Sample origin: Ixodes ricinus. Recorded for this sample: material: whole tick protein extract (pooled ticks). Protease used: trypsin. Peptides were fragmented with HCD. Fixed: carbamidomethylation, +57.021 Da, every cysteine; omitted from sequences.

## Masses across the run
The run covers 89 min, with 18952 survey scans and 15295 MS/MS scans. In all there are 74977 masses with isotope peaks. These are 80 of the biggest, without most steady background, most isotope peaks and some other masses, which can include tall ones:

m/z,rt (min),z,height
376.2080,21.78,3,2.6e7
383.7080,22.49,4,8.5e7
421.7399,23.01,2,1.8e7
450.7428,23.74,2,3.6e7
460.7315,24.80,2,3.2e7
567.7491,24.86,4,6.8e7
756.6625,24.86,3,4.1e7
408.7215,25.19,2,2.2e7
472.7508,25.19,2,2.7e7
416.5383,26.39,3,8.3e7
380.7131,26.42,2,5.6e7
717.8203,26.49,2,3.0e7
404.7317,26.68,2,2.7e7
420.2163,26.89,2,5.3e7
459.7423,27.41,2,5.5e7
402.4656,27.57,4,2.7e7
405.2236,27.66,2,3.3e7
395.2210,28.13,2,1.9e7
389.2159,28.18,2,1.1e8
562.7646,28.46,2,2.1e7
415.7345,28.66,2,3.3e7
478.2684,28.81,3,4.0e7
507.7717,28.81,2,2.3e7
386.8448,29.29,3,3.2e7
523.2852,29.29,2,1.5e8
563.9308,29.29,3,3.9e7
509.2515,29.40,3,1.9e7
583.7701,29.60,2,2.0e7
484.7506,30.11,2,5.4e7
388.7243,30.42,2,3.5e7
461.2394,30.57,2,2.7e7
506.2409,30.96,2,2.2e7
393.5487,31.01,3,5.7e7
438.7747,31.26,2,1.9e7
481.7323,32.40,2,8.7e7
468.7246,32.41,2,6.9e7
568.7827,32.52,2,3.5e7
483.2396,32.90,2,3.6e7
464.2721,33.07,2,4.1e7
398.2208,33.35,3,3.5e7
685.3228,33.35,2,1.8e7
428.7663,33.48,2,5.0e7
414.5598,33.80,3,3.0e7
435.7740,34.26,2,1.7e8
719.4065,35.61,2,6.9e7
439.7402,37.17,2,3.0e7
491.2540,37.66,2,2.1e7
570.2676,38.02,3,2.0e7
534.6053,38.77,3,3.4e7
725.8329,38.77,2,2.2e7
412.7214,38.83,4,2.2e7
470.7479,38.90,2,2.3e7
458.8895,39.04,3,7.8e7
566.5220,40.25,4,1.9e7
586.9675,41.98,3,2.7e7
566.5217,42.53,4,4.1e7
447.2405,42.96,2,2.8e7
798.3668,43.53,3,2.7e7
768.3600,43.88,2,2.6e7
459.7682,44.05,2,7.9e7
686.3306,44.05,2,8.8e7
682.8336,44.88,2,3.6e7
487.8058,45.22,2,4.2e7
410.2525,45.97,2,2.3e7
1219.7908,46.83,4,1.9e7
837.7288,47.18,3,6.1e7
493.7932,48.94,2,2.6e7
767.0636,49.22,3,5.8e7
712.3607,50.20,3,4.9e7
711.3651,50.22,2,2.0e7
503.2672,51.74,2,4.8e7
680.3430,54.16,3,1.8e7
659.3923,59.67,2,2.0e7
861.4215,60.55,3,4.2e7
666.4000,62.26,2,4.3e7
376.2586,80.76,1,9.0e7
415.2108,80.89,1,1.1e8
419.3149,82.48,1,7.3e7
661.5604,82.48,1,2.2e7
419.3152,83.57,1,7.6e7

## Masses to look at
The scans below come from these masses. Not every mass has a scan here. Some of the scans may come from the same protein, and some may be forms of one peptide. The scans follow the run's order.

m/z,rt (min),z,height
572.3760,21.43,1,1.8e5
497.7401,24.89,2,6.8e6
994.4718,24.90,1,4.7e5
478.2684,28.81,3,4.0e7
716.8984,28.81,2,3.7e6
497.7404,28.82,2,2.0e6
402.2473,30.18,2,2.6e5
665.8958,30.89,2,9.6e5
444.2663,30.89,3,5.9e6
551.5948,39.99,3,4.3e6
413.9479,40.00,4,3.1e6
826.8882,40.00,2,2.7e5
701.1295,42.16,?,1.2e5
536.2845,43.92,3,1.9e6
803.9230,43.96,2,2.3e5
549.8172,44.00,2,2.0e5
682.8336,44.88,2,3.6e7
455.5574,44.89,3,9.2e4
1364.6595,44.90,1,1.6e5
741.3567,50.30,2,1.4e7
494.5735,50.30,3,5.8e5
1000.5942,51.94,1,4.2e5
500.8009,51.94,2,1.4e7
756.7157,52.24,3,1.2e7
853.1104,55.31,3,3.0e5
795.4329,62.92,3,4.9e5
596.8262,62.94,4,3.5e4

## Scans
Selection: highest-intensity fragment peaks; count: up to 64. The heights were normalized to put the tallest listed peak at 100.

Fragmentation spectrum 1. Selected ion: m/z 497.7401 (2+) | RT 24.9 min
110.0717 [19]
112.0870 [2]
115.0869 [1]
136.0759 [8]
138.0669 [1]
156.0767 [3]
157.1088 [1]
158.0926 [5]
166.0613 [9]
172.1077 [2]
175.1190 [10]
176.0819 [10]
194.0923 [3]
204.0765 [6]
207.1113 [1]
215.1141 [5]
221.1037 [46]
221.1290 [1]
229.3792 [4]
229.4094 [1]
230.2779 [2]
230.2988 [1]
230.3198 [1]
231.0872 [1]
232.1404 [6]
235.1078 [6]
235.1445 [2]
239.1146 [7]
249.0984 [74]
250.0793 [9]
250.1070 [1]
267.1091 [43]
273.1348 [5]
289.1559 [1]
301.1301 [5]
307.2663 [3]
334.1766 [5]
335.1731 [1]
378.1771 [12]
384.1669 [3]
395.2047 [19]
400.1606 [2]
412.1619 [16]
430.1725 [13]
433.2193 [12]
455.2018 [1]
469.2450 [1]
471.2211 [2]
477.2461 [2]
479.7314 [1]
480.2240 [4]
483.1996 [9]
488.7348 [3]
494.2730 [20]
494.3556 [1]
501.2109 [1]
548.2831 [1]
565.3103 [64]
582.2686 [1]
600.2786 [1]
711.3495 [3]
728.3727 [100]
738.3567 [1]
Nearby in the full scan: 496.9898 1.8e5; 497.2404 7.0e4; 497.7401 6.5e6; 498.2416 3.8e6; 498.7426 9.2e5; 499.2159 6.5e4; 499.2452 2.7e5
Top candidate: EHYAVYGR (confidence 0.99)
From: a variant or close relative of Putative vitellogenin-2 (V5GJN1)
Fragment matches:
m/z 110.07: imm H
m/z 112.09: imm R-NH3
m/z 136.08: imm Y
m/z 157.11: y1-H2O
m/z 158.09: y1-NH3
m/z 175.12: y1
m/z 207.11: int(YA-CO)
m/z 215.11: y2-NH3
m/z 232.14: y2
m/z 235.11: int(YA)
m/z 239.11: a2
m/z 249.10: b2-H2O
m/z 267.11: b2
m/z 273.13: int(HY-CO)
m/z 301.13: int(HY)
m/z 334.18: int(YAV)
m/z 378.18: y3-NH3
m/z 395.20: y3
m/z 412.16: b3-H2O
m/z 430.17: b3
m/z 433.22: y7++
m/z 477.25: y4-NH3
m/z 483.20: b4-H2O
m/z 488.73: p-H2O++
m/z 494.27: y4
m/z 501.21: b4
m/z 548.28: y5-NH3
m/z 565.31: y5
m/z 582.27: b5-H2O
m/z 600.28: b5
m/z 711.35: y6-NH3
m/z 728.37: y6

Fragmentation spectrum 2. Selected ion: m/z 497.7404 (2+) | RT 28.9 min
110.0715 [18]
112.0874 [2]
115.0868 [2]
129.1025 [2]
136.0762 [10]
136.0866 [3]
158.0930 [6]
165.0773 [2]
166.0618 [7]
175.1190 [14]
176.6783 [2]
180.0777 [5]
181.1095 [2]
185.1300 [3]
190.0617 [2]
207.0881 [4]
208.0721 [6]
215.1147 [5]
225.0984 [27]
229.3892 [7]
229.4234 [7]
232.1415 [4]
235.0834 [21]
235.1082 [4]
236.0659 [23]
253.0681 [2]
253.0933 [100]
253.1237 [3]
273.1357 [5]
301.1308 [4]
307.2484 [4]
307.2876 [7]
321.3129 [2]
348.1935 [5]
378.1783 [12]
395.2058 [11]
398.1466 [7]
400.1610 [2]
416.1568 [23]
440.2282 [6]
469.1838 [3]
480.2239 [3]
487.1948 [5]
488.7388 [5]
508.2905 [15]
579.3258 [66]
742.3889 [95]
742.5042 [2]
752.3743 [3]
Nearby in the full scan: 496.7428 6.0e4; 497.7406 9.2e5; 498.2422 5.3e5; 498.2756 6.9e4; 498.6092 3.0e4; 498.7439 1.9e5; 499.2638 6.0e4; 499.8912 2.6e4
Top candidate: DHYAIYGR (confidence 0.99)
From: a variant or close relative of Putative vitellogenin-2 (V5GJN1)
Fragment matches:
m/z 110.07: imm H
m/z 112.09: imm R-NH3
m/z 136.08: imm Y
m/z 158.09: y1-NH3
m/z 175.12: y1
m/z 185.13: int(AI)
m/z 215.11: y2-NH3
m/z 225.10: a2
m/z 232.14: y2
m/z 235.08: b2-H2O
m/z 235.11: int(YA)
m/z 253.09: b2
m/z 273.14: int(HY-CO)
m/z 301.13: int(HY)
m/z 348.19: int(YAI)
m/z 378.18: y3-NH3
m/z 395.21: y3
m/z 398.15: b3-H2O
m/z 416.16: b3
m/z 440.23: y7++
m/z 469.18: b4-H2O
m/z 487.19: b4
m/z 488.74: p-H2O++
m/z 508.29: y4
m/z 579.33: y5
m/z 742.39: y6

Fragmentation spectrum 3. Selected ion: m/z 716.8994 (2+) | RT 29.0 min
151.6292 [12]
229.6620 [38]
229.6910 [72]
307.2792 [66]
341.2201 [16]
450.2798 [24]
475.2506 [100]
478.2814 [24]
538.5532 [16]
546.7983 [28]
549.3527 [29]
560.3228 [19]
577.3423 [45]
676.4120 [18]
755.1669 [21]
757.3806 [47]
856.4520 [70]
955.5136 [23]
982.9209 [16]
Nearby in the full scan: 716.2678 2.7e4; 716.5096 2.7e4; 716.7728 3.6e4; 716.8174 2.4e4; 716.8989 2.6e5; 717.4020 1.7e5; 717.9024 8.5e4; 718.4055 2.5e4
Top candidate: LLNHVVGPQPGSSK (confidence 0.90)
From: a variant or close relative of Putative vitellogenin-2 (V5GJN1)
Fragment matches:
m/z 341.22: b3
m/z 450.28: a4
m/z 475.25: y5
m/z 478.28: b4
m/z 546.80: y11++
m/z 549.35: a5
m/z 560.32: b5-NH3
m/z 577.34: b5
m/z 676.41: b6
m/z 757.38: y8
m/z 856.45: y9
m/z 955.51: y10

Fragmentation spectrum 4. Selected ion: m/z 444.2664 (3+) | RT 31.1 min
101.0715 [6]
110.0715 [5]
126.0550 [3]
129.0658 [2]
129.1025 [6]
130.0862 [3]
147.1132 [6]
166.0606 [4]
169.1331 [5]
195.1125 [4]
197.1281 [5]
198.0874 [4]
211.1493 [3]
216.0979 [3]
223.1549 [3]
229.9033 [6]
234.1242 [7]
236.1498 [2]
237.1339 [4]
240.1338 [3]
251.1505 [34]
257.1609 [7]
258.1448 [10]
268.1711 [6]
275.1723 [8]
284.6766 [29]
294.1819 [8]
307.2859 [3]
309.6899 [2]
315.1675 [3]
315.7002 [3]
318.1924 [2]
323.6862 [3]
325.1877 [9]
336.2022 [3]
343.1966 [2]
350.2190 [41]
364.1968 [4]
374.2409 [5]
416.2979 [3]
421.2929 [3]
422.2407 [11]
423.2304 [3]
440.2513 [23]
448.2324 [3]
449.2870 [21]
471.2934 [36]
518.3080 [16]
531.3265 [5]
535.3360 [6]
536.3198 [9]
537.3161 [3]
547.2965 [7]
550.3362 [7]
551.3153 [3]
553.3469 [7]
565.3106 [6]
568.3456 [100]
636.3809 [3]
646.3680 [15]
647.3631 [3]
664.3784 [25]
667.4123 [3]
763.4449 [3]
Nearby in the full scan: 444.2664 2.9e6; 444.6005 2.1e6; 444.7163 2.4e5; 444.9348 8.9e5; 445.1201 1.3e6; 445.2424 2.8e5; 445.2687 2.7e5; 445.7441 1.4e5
Top candidate: LHVVSQVPPVQK (confidence 0.99)
From: a variant or close relative of Putative vitellogenin-2 (V5GJN1)
Fragment matches:
m/z 101.07: imm Q
m/z 110.07: imm H
m/z 129.10: y1-H2O
m/z 130.09: y1-NH3
m/z 147.11: y1
m/z 169.13: int(VP-CO)
m/z 195.11: int(PP)
m/z 197.13: int(VP)
m/z 198.09: int(SQ-H2O)
m/z 216.10: int(SQ)
m/z 223.15: a2
m/z 236.15: y4++
m/z 237.13: int(HV)
m/z 251.15: b2
m/z 257.16: y2-H2O
m/z 258.14: y2-NH3
m/z 275.17: y2
m/z 284.68: y5++
m/z 294.18: int(VPP)
m/z 315.17: int(VSQ)
m/z 323.69: b6-H2O++
m/z 325.19: int(QVP)
m/z 336.20: int(HVV)
m/z 350.22: b3
m/z 374.24: y3
m/z 421.29: a4
m/z 422.24: b8-NH3++
m/z 449.29: b4
m/z 471.29: y4
m/z 518.31: b5-H2O
m/z 536.32: b5
m/z 551.32: y5-NH3
m/z 568.35: y5
m/z 636.38: a6
m/z 646.37: b6-H2O
m/z 664.38: b6
m/z 667.41: y6
m/z 763.44: b7

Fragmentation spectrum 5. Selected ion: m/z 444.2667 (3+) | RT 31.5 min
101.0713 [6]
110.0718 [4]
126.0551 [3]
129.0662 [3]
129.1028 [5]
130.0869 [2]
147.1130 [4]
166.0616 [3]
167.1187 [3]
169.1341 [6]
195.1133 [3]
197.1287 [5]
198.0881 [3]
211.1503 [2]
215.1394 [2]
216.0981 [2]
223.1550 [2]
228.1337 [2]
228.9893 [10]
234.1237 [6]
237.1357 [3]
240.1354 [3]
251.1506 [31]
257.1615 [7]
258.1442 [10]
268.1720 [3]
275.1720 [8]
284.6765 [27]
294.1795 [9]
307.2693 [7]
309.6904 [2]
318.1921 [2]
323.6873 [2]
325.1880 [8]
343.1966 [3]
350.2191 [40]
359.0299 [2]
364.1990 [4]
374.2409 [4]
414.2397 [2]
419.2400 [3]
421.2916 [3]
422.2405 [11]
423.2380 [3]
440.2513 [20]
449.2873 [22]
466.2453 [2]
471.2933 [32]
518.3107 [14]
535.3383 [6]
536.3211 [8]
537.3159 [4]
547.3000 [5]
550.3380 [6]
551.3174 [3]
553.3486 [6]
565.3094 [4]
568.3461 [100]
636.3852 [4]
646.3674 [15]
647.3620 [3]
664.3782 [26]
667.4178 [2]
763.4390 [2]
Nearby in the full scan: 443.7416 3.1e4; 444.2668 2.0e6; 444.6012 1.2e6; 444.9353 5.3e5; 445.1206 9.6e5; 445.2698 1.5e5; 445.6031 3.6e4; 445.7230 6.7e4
The same precursor as scan 4 and at about the same time. The peaks in common include scan 4's b6, y1, y2, y3, y4, y5, y5++ and y6.
Top candidate: LHVVSQVPPVQK (confidence 0.99)
From: a variant or close relative of Putative vitellogenin-2 (V5GJN1)
Fragment matches:
m/z 101.07: imm Q
m/z 110.07: imm H
m/z 129.10: y1-H2O
m/z 130.09: y1-NH3
m/z 147.11: y1
m/z 167.12: int(PP-CO)
m/z 169.13: int(VP-CO)
m/z 195.11: int(PP)
m/z 197.13: int(VP)
m/z 198.09: int(SQ-H2O)
m/z 216.10: int(SQ)
m/z 223.16: a2
m/z 228.13: int(QV)
m/z 237.14: int(HV)
m/z 251.15: b2
m/z 257.16: y2-H2O
m/z 258.14: y2-NH3
m/z 275.17: y2
m/z 284.68: y5++
m/z 294.18: int(VPP)
m/z 323.69: b6-H2O++
m/z 325.19: int(QVP)
m/z 350.22: b3
m/z 374.24: y3
m/z 421.29: a4
m/z 422.24: b8-NH3++
m/z 423.24: int(HVVS)
m/z 449.29: b4
m/z 471.29: y4
m/z 518.31: b5-H2O
m/z 536.32: b5
m/z 551.32: y5-NH3
m/z 568.35: y5
m/z 636.39: a6
m/z 646.37: b6-H2O
m/z 664.38: b6
m/z 667.42: y6

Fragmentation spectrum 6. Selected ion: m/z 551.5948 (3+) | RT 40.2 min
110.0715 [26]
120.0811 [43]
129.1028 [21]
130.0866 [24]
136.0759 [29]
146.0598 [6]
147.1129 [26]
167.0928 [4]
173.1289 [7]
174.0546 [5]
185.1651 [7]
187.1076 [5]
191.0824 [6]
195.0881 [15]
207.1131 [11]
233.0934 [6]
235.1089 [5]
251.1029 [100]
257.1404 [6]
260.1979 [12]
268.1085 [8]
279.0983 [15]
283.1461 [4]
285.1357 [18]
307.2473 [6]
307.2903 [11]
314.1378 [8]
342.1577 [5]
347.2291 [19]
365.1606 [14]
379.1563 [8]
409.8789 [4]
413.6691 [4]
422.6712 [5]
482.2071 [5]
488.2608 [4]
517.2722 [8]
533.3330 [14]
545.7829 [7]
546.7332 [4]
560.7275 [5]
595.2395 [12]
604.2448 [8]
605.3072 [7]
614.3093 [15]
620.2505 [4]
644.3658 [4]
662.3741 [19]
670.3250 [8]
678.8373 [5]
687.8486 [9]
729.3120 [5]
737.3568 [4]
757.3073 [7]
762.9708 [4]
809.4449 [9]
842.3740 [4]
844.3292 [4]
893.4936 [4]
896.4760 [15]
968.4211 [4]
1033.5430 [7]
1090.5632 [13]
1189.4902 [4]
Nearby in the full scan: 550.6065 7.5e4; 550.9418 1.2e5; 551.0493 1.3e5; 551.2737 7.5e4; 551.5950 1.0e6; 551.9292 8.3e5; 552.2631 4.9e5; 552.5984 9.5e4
Top candidate: DYFHGHSFESVSLK (confidence 0.99)
From: a variant or close relative of Putative vitellogenin-2 (V5GJN1)
Fragment matches:
m/z 110.07: imm H
m/z 120.08: imm F
m/z 129.10: y1-H2O
m/z 130.09: y1-NH3
m/z 136.08: imm Y
m/z 147.11: y1
m/z 167.09: int(HG-CO)
m/z 187.11: int(SV)
m/z 195.09: int(HG)
m/z 207.11: int(SF-CO)
m/z 235.11: int(SF)
m/z 251.10: a2
m/z 257.14: int(FH-CO)
m/z 260.20: y2
m/z 279.10: b2
m/z 285.14: int(FH)
m/z 342.16: int(FHG)
m/z 347.23: y3
m/z 379.16: b6++
m/z 409.88: y11+++
m/z 413.67: b7-H2O++
m/z 422.67: b7++
m/z 517.27: y9++
m/z 533.33: y5
m/z 545.78: y10++
m/z 560.73: b9++
m/z 595.24: b10-H2O++
m/z 604.24: b10++
m/z 605.31: y11-H2O++
m/z 614.31: y11++
m/z 620.25: b5
m/z 644.37: y6-H2O
m/z 662.37: y6
m/z 678.84: y12-H2O++
m/z 687.85: y12++
m/z 729.31: a6
m/z 757.31: b6
m/z 809.44: y7
m/z 844.33: b7
m/z 896.48: y8
m/z 1033.54: y9
m/z 1090.56: y10
m/z 1189.49: b10-H2O

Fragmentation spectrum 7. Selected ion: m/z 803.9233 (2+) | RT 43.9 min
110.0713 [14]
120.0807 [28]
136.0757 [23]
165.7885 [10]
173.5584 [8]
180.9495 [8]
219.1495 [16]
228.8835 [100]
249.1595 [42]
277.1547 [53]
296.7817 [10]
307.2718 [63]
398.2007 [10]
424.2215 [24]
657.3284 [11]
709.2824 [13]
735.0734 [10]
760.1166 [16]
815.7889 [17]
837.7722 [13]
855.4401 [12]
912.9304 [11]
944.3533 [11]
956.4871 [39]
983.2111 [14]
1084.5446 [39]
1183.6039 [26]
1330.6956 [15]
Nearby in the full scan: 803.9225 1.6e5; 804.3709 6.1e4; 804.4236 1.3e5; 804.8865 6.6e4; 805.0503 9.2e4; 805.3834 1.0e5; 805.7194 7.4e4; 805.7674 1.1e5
Top candidate: YLFVQTANFYRGK (confidence 0.90)
From: a variant or close relative of Putative vitellogenin-2 (V5GJN1)
Fragment matches:
m/z 120.08: imm F
m/z 136.08: imm Y
m/z 249.16: a2
m/z 277.15: b2
m/z 424.22: b3
m/z 657.33: y11-NH3++
m/z 855.44: y7
m/z 956.49: y8
m/z 1084.54: b9
m/z 1183.60: y10
m/z 1330.70: y11

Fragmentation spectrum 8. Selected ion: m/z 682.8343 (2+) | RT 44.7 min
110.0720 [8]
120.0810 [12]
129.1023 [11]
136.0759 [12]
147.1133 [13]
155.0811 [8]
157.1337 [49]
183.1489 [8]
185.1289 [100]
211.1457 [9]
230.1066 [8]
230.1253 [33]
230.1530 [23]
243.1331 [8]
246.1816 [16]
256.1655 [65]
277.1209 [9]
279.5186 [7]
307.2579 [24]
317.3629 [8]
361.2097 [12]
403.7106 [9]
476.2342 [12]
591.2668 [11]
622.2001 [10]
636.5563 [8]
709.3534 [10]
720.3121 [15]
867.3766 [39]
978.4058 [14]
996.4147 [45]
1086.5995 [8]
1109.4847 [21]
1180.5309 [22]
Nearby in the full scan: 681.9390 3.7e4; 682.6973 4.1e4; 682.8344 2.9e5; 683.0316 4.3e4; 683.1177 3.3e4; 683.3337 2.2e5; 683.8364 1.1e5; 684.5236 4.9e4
Top candidate: LAALEFEDDDVK (confidence 0.99)
From: a variant or close relative of Putative vitellogenin-2 (V5GJN1)
Fragment matches:
m/z 120.08: imm F
m/z 129.10: y1-H2O
m/z 147.11: y1
m/z 157.13: a2
m/z 185.13: b2
m/z 243.13: int(LE)
m/z 246.18: y2
m/z 256.17: b3
m/z 277.12: int(EF)
m/z 361.21: y3
m/z 476.23: y4
m/z 591.27: y5
m/z 720.31: y6
m/z 867.38: y7
m/z 978.41: y8-H2O
m/z 996.41: y8
m/z 1109.48: y9
m/z 1180.53: y10

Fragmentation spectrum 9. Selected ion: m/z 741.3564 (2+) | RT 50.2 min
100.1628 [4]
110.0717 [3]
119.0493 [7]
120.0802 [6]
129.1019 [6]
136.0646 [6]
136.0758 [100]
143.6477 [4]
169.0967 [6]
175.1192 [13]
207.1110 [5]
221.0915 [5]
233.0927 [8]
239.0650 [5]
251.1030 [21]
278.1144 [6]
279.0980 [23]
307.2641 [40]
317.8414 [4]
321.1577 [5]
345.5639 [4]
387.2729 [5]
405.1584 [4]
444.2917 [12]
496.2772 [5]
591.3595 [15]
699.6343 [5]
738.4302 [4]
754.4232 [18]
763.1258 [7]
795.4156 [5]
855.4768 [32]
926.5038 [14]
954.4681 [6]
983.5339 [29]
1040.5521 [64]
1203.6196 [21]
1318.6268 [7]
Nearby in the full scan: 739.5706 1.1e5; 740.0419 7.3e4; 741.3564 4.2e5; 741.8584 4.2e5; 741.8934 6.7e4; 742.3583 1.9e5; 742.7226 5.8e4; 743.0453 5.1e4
Top candidate: YDYGGATYFGIVR (confidence 0.99)
From: a variant or close relative of Putative vitellogenin-2 (V5GJN1)
Fragment matches:
m/z 120.08: imm F
m/z 136.08: imm Y
m/z 175.12: y1
m/z 221.09: int(YG)
m/z 251.10: a2
m/z 278.11: int(YGG)
m/z 279.10: b2
m/z 387.27: y3
m/z 444.29: y4
m/z 591.36: y5
m/z 754.42: y6
m/z 855.48: y7
m/z 926.50: y8
m/z 983.53: y9
m/z 1040.55: y10
m/z 1203.62: y11
m/z 1318.63: y12

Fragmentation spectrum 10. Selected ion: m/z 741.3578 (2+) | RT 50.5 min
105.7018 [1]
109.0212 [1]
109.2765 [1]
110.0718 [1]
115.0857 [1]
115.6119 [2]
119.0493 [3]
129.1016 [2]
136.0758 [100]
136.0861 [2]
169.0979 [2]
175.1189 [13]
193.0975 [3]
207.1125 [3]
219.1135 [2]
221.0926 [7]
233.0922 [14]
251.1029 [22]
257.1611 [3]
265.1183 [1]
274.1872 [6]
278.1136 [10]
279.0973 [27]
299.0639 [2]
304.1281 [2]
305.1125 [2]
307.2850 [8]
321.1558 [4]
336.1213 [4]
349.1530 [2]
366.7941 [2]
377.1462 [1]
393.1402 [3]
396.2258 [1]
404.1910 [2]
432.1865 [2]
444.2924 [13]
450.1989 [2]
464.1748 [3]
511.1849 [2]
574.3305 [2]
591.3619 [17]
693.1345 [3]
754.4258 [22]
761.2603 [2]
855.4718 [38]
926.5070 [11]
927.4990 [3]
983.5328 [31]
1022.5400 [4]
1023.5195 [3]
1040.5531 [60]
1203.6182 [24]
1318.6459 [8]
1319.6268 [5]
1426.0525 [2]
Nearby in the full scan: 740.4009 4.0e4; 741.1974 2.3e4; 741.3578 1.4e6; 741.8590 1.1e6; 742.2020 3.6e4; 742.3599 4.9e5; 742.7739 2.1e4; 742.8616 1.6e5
The same precursor as scan 9 and at about the same time. Recurring here: that scan's y5, y6, y7, y8, y9, y10, y11 and y12.
Top candidate: YDYGGATYFGIVR (confidence 0.99)
From: a variant or close relative of Putative vitellogenin-2 (V5GJN1)
Fragment matches:
m/z 136.08: imm Y
m/z 175.12: y1
m/z 193.10: int(YG-CO)
m/z 221.09: int(YG)
m/z 251.10: a2
m/z 257.16: y2-NH3
m/z 265.12: int(TY)
m/z 274.19: y2
m/z 278.11: int(YGG)
m/z 279.10: b2
m/z 336.12: int(DYG)
m/z 349.15: int(YGGA)
m/z 393.14: int(DYGG)
m/z 444.29: y4
m/z 574.33: y5-NH3
m/z 591.36: y5
m/z 754.43: y6
m/z 855.47: y7
m/z 926.51: y8
m/z 983.53: y9
m/z 1022.54: y10-H2O
m/z 1023.52: y10-NH3
m/z 1040.55: y10
m/z 1203.62: y11
m/z 1318.65: y12

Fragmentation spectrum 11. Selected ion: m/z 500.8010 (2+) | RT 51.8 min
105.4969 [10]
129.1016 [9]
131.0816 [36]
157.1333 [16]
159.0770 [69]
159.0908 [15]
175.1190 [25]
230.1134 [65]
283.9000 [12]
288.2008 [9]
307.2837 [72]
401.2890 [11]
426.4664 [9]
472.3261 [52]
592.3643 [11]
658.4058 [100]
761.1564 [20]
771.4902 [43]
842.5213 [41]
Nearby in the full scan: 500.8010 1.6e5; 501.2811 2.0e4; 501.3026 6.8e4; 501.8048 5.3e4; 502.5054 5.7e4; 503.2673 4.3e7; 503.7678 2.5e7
Top candidate: SAALWALIR (confidence 0.99)
From: a variant or close relative of Putative vitellogenin-2 (V5GJN1)
Fragment matches:
m/z 131.08: a2
m/z 159.08: b2
m/z 159.09: imm W
m/z 175.12: y1
m/z 230.11: b3
m/z 288.20: y2
m/z 401.29: y3
m/z 472.33: y4
m/z 658.41: y5
m/z 771.49: y6
m/z 842.52: y7

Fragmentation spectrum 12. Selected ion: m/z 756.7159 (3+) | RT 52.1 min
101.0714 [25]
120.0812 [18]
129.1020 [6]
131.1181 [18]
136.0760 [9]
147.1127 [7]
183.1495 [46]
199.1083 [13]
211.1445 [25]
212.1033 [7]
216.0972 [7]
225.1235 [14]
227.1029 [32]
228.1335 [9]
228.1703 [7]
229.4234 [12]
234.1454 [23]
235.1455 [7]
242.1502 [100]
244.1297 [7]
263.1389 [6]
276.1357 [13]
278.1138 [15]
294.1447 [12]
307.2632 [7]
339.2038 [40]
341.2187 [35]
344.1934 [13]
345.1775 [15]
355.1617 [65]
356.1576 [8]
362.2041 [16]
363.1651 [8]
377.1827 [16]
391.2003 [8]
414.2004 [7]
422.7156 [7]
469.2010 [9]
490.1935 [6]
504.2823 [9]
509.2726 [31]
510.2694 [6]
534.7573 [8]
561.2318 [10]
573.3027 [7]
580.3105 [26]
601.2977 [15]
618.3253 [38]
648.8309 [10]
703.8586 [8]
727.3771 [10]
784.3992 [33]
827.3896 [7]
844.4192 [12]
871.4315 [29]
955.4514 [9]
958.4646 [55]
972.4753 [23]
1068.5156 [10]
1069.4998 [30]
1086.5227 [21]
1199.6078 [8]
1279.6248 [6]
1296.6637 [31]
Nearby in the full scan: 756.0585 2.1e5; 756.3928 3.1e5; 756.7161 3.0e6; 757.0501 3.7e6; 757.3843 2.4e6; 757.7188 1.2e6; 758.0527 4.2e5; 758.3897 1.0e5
Top candidate: IQVYNPEQPLQSSGFAFQSK (confidence 0.50); alternatively LQVYNPEQPLQSSGFAFQSK (confidence 0.50)
From: a variant or close relative of Putative vitellogenin-2 (V5GJN1)
Fragment matches, assuming the first:
m/z 101.07: imm Q
m/z 120.08: imm F
m/z 129.10: y1-H2O
m/z 136.08: imm Y
m/z 147.11: y1
m/z 183.15: int(PL-CO)
m/z 199.11: int(PE-CO)
m/z 211.14: int(PL)
m/z 212.10: int(NP)
m/z 216.10: int(QS)
m/z 225.12: b2-NH3
m/z 227.10: int(PE)
m/z 228.13: int(QV)
m/z 234.15: y2
m/z 235.15: int(VY-CO)
m/z 242.15: b2
m/z 263.14: int(VY)
m/z 276.14: int(FQ)
m/z 278.11: int(YN)
m/z 339.20: int(QPL)
m/z 341.22: b3
m/z 344.19: y3-H2O
m/z 345.18: y3-NH3
m/z 355.16: int(PEQ)
m/z 362.20: y3
m/z 363.17: int(FQS)
m/z 377.18: int(VYN)
m/z 391.20: int(QVY)
m/z 469.20: int(NPEQ)
m/z 504.28: b4
m/z 509.27: y4
m/z 534.76: y10-H2O++
m/z 580.31: y5
m/z 601.30: b5-NH3
m/z 618.33: b5
m/z 648.83: y12++
m/z 703.86: y13-H2O++
m/z 727.38: y6
m/z 784.40: y7
m/z 827.39: b7-NH3
m/z 844.42: b7
m/z 871.43: y8
m/z 955.45: b8-NH3
m/z 958.46: y9
m/z 972.48: b8
m/z 1068.52: y10-H2O
m/z 1069.50: y10-NH3
m/z 1086.52: y10
m/z 1199.61: y11
m/z 1279.62: y12-NH3
m/z 1296.66: y12

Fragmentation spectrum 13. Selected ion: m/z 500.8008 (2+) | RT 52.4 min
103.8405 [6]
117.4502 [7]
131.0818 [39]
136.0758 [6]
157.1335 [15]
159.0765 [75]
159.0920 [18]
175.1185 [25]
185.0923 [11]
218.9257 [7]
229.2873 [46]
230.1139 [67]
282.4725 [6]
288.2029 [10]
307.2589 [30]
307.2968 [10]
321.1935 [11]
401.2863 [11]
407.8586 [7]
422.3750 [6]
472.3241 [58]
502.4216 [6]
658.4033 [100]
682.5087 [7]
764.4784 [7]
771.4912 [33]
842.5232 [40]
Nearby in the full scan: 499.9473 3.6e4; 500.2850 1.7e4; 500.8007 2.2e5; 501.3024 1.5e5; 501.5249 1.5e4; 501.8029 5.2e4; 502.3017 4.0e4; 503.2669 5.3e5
The same precursor as scan 11. Shared peaks include scan 11's b3, y1, y2, y3, y4, y5, y6 and y7.
Top candidate: SAALWALIR (confidence 0.99)
From: a variant or close relative of Putative vitellogenin-2 (V5GJN1)
Fragment matches:
m/z 131.08: a2
m/z 159.08: b2
m/z 159.09: imm W
m/z 175.12: y1
m/z 230.11: b3
m/z 288.20: y2
m/z 321.19: y5-NH3++
m/z 401.29: y3
m/z 472.32: y4
m/z 658.40: y5
m/z 771.49: y6
m/z 842.52: y7

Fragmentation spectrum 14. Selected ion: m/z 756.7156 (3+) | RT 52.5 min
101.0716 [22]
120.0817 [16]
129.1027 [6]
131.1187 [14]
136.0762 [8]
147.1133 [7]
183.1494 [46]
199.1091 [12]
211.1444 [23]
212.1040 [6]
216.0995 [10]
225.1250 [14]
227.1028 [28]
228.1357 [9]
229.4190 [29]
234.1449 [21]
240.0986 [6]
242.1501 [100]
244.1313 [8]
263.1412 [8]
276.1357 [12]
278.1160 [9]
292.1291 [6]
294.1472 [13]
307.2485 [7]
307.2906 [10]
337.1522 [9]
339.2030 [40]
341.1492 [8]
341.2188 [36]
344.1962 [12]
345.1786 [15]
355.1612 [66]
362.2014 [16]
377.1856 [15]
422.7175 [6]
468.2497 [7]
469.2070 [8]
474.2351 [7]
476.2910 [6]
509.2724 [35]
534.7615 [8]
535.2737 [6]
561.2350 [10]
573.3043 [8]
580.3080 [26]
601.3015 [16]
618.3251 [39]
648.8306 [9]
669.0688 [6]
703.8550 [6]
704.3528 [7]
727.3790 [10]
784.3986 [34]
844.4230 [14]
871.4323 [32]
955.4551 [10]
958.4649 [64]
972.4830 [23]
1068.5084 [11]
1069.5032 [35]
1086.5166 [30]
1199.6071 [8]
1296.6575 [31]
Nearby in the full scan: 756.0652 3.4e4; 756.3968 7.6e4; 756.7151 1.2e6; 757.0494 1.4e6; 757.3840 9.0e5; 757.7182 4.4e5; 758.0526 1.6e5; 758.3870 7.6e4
Top candidate: IQVYNPEQPLQSSGFAFQSK (confidence 0.50); alternatively LQVYNPEQPLQSSGFAFQSK (confidence 0.50)
From: a variant or close relative of Putative vitellogenin-2 (V5GJN1)
Fragment matches, assuming the first:
m/z 101.07: imm Q
m/z 120.08: imm F
m/z 129.10: y1-H2O
m/z 136.08: imm Y
m/z 147.11: y1
m/z 183.15: int(PL-CO)
m/z 199.11: int(PE-CO)
m/z 211.14: int(PL)
m/z 212.10: int(NP)
m/z 216.10: int(QS)
m/z 225.13: b2-NH3
m/z 227.10: int(PE)
m/z 228.14: int(QV)
m/z 234.14: y2
m/z 242.15: b2
m/z 263.14: int(VY)
m/z 276.14: int(FQ)
m/z 278.12: int(YN)
m/z 292.13: int(SGF)
m/z 337.15: int(PEQ-H2O)
m/z 339.20: int(QPL)
m/z 341.22: b3
m/z 344.20: y3-H2O
m/z 345.18: y3-NH3
m/z 355.16: int(PEQ)
m/z 362.20: y3
m/z 469.21: int(NPEQ)
m/z 474.24: int(VYNP)
m/z 509.27: y4
m/z 534.76: y10-H2O++
m/z 580.31: y5
m/z 601.30: b5-NH3
m/z 618.33: b5
m/z 648.83: y12++
m/z 703.86: y13-H2O++
m/z 704.35: y13-NH3++
m/z 727.38: y6
m/z 784.40: y7
m/z 844.42: b7
m/z 871.43: y8
m/z 955.46: b8-NH3
m/z 958.46: y9
m/z 972.48: b8
m/z 1068.51: y10-H2O
m/z 1069.50: y10-NH3
m/z 1086.52: y10
m/z 1199.61: y11
m/z 1296.66: y12

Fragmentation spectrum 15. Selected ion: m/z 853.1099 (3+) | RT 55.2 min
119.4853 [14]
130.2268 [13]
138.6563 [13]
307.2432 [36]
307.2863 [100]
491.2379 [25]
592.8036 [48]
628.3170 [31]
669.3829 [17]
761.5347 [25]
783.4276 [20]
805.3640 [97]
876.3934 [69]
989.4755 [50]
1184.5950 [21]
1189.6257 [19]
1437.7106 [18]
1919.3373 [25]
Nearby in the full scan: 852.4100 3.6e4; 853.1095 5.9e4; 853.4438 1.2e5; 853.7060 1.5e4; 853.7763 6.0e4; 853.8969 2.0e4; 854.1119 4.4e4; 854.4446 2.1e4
Top candidate: RQVWVNCQLALSILAGQEGCVR (confidence 0.90)
From: a variant or close relative of Putative vitellogenin-2 (V5GJN1)
Fragment matches:
m/z 491.24: y4
m/z 592.80: b9++
m/z 628.32: b10++
m/z 669.38: b5
m/z 783.43: b6
m/z 805.36: y7
m/z 876.39: y8
m/z 989.48: y9
m/z 1184.60: b9

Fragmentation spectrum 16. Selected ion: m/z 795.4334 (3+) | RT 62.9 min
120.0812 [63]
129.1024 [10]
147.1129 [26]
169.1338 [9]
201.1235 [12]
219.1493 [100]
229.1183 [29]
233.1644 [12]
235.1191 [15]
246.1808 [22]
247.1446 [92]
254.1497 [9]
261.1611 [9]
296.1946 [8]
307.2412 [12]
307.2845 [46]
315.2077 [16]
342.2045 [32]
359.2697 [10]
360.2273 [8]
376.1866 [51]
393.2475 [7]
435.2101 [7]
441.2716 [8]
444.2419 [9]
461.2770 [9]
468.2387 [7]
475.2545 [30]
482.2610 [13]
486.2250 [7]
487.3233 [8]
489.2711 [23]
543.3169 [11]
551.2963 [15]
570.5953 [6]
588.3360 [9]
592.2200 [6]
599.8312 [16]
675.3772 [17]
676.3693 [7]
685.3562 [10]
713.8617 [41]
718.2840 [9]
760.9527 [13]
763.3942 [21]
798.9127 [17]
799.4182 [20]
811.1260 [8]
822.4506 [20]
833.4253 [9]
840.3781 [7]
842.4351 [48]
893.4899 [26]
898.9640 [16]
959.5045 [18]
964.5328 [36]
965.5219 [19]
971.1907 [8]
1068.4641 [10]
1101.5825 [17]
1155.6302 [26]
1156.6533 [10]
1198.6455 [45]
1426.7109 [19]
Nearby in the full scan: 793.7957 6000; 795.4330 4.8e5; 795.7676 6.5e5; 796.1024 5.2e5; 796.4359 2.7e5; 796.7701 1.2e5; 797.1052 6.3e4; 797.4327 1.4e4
Top candidate: VFLDLLSAVGGNPHAAFGMQLVK (confidence 0.99)
From: a variant or close relative of Putative vitellogenin-2 (V5GJN1)
Fragment matches:
m/z 120.08: imm F
m/z 129.10: y1-H2O
m/z 147.11: y1
m/z 201.12: int(LS)
m/z 219.15: a2
m/z 229.12: int(LD)
m/z 233.16: int(FL-CO)
m/z 235.12: int(PH)
m/z 246.18: y2
m/z 247.14: b2
m/z 261.16: int(FL)
m/z 342.20: int(LDL)
m/z 359.27: y3
m/z 360.23: b3
m/z 376.19: int(FLD)
m/z 475.25: b4
m/z 487.32: y4
m/z 489.27: int(FLDL)
m/z 551.30: y10++
m/z 588.34: b5
m/z 599.83: y11++
m/z 675.38: y6
m/z 685.36: y13++
m/z 713.86: y14++
m/z 763.39: y15++
m/z 798.91: y16++
m/z 799.42: y16++ isotope
m/z 822.45: y7
m/z 833.43: y17-H2O++
m/z 842.44: y17++
m/z 893.49: y8
m/z 898.96: y18++
m/z 964.53: y9
m/z 1101.58: y10
m/z 1198.65: y11
m/z 1426.71: y14

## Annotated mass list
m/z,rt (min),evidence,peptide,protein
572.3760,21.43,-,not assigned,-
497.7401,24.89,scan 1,EHYAVYGR,a variant or close relative of Putative vitellogenin-2 (V5GJN1)
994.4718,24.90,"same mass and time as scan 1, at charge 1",EHYAVYGR,a variant or close relative of Putative vitellogenin-2 (V5GJN1)
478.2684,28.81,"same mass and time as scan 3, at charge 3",LLNHVVGPQPGSSK,a variant or close relative of Putative vitellogenin-2 (V5GJN1)
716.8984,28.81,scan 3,LLNHVVGPQPGSSK,a variant or close relative of Putative vitellogenin-2 (V5GJN1)
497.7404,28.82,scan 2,DHYAIYGR,a variant or close relative of Putative vitellogenin-2 (V5GJN1)
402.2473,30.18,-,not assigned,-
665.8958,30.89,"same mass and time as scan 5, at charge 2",LHVVSQVPPVQK,a variant or close relative of Putative vitellogenin-2 (V5GJN1)
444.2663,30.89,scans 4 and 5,LHVVSQVPPVQK,a variant or close relative of Putative vitellogenin-2 (V5GJN1)
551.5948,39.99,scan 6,DYFHGHSFESVSLK,a variant or close relative of Putative vitellogenin-2 (V5GJN1)
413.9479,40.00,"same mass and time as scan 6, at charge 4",DYFHGHSFESVSLK,a variant or close relative of Putative vitellogenin-2 (V5GJN1)
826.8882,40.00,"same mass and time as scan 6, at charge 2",DYFHGHSFESVSLK,a variant or close relative of Putative vitellogenin-2 (V5GJN1)
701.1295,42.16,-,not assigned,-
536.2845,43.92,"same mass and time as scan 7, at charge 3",YLFVQTANFYRGK,a variant or close relative of Putative vitellogenin-2 (V5GJN1)
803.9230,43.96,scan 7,YLFVQTANFYRGK,a variant or close relative of Putative vitellogenin-2 (V5GJN1)
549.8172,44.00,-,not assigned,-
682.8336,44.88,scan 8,LAALEFEDDDVK,a variant or close relative of Putative vitellogenin-2 (V5GJN1)
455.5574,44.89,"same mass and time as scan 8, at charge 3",LAALEFEDDDVK,a variant or close relative of Putative vitellogenin-2 (V5GJN1)
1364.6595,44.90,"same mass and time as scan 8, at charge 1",LAALEFEDDDVK,a variant or close relative of Putative vitellogenin-2 (V5GJN1)
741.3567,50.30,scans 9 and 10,YDYGGATYFGIVR,a variant or close relative of Putative vitellogenin-2 (V5GJN1)
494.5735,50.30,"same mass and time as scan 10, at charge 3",YDYGGATYFGIVR,a variant or close relative of Putative vitellogenin-2 (V5GJN1)
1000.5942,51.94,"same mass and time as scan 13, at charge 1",SAALWALIR,a variant or close relative of Putative vitellogenin-2 (V5GJN1)
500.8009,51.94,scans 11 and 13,SAALWALIR,a variant or close relative of Putative vitellogenin-2 (V5GJN1)
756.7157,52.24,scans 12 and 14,IQVYNPEQPLQSSGFAFQSK (I or L uncertain),a variant or close relative of Putative vitellogenin-2 (V5GJN1)
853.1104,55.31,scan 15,RQVWVNCQLALSILAGQEGCVR,a variant or close relative of Putative vitellogenin-2 (V5GJN1)
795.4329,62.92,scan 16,VFLDLLSAVGGNPHAAFGMQLVK,a variant or close relative of Putative vitellogenin-2 (V5GJN1)
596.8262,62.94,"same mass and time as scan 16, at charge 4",VFLDLLSAVGGNPHAAFGMQLVK,a variant or close relative of Putative vitellogenin-2 (V5GJN1)

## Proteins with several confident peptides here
- Scans 1, 2, 3, 4, 5, 6, 7, 8, 9, 10, 11, 12, 13, 14, 15 and 16: 12 peptides of Putative vitellogenin-2 (V5GJN1) or of its close relatives.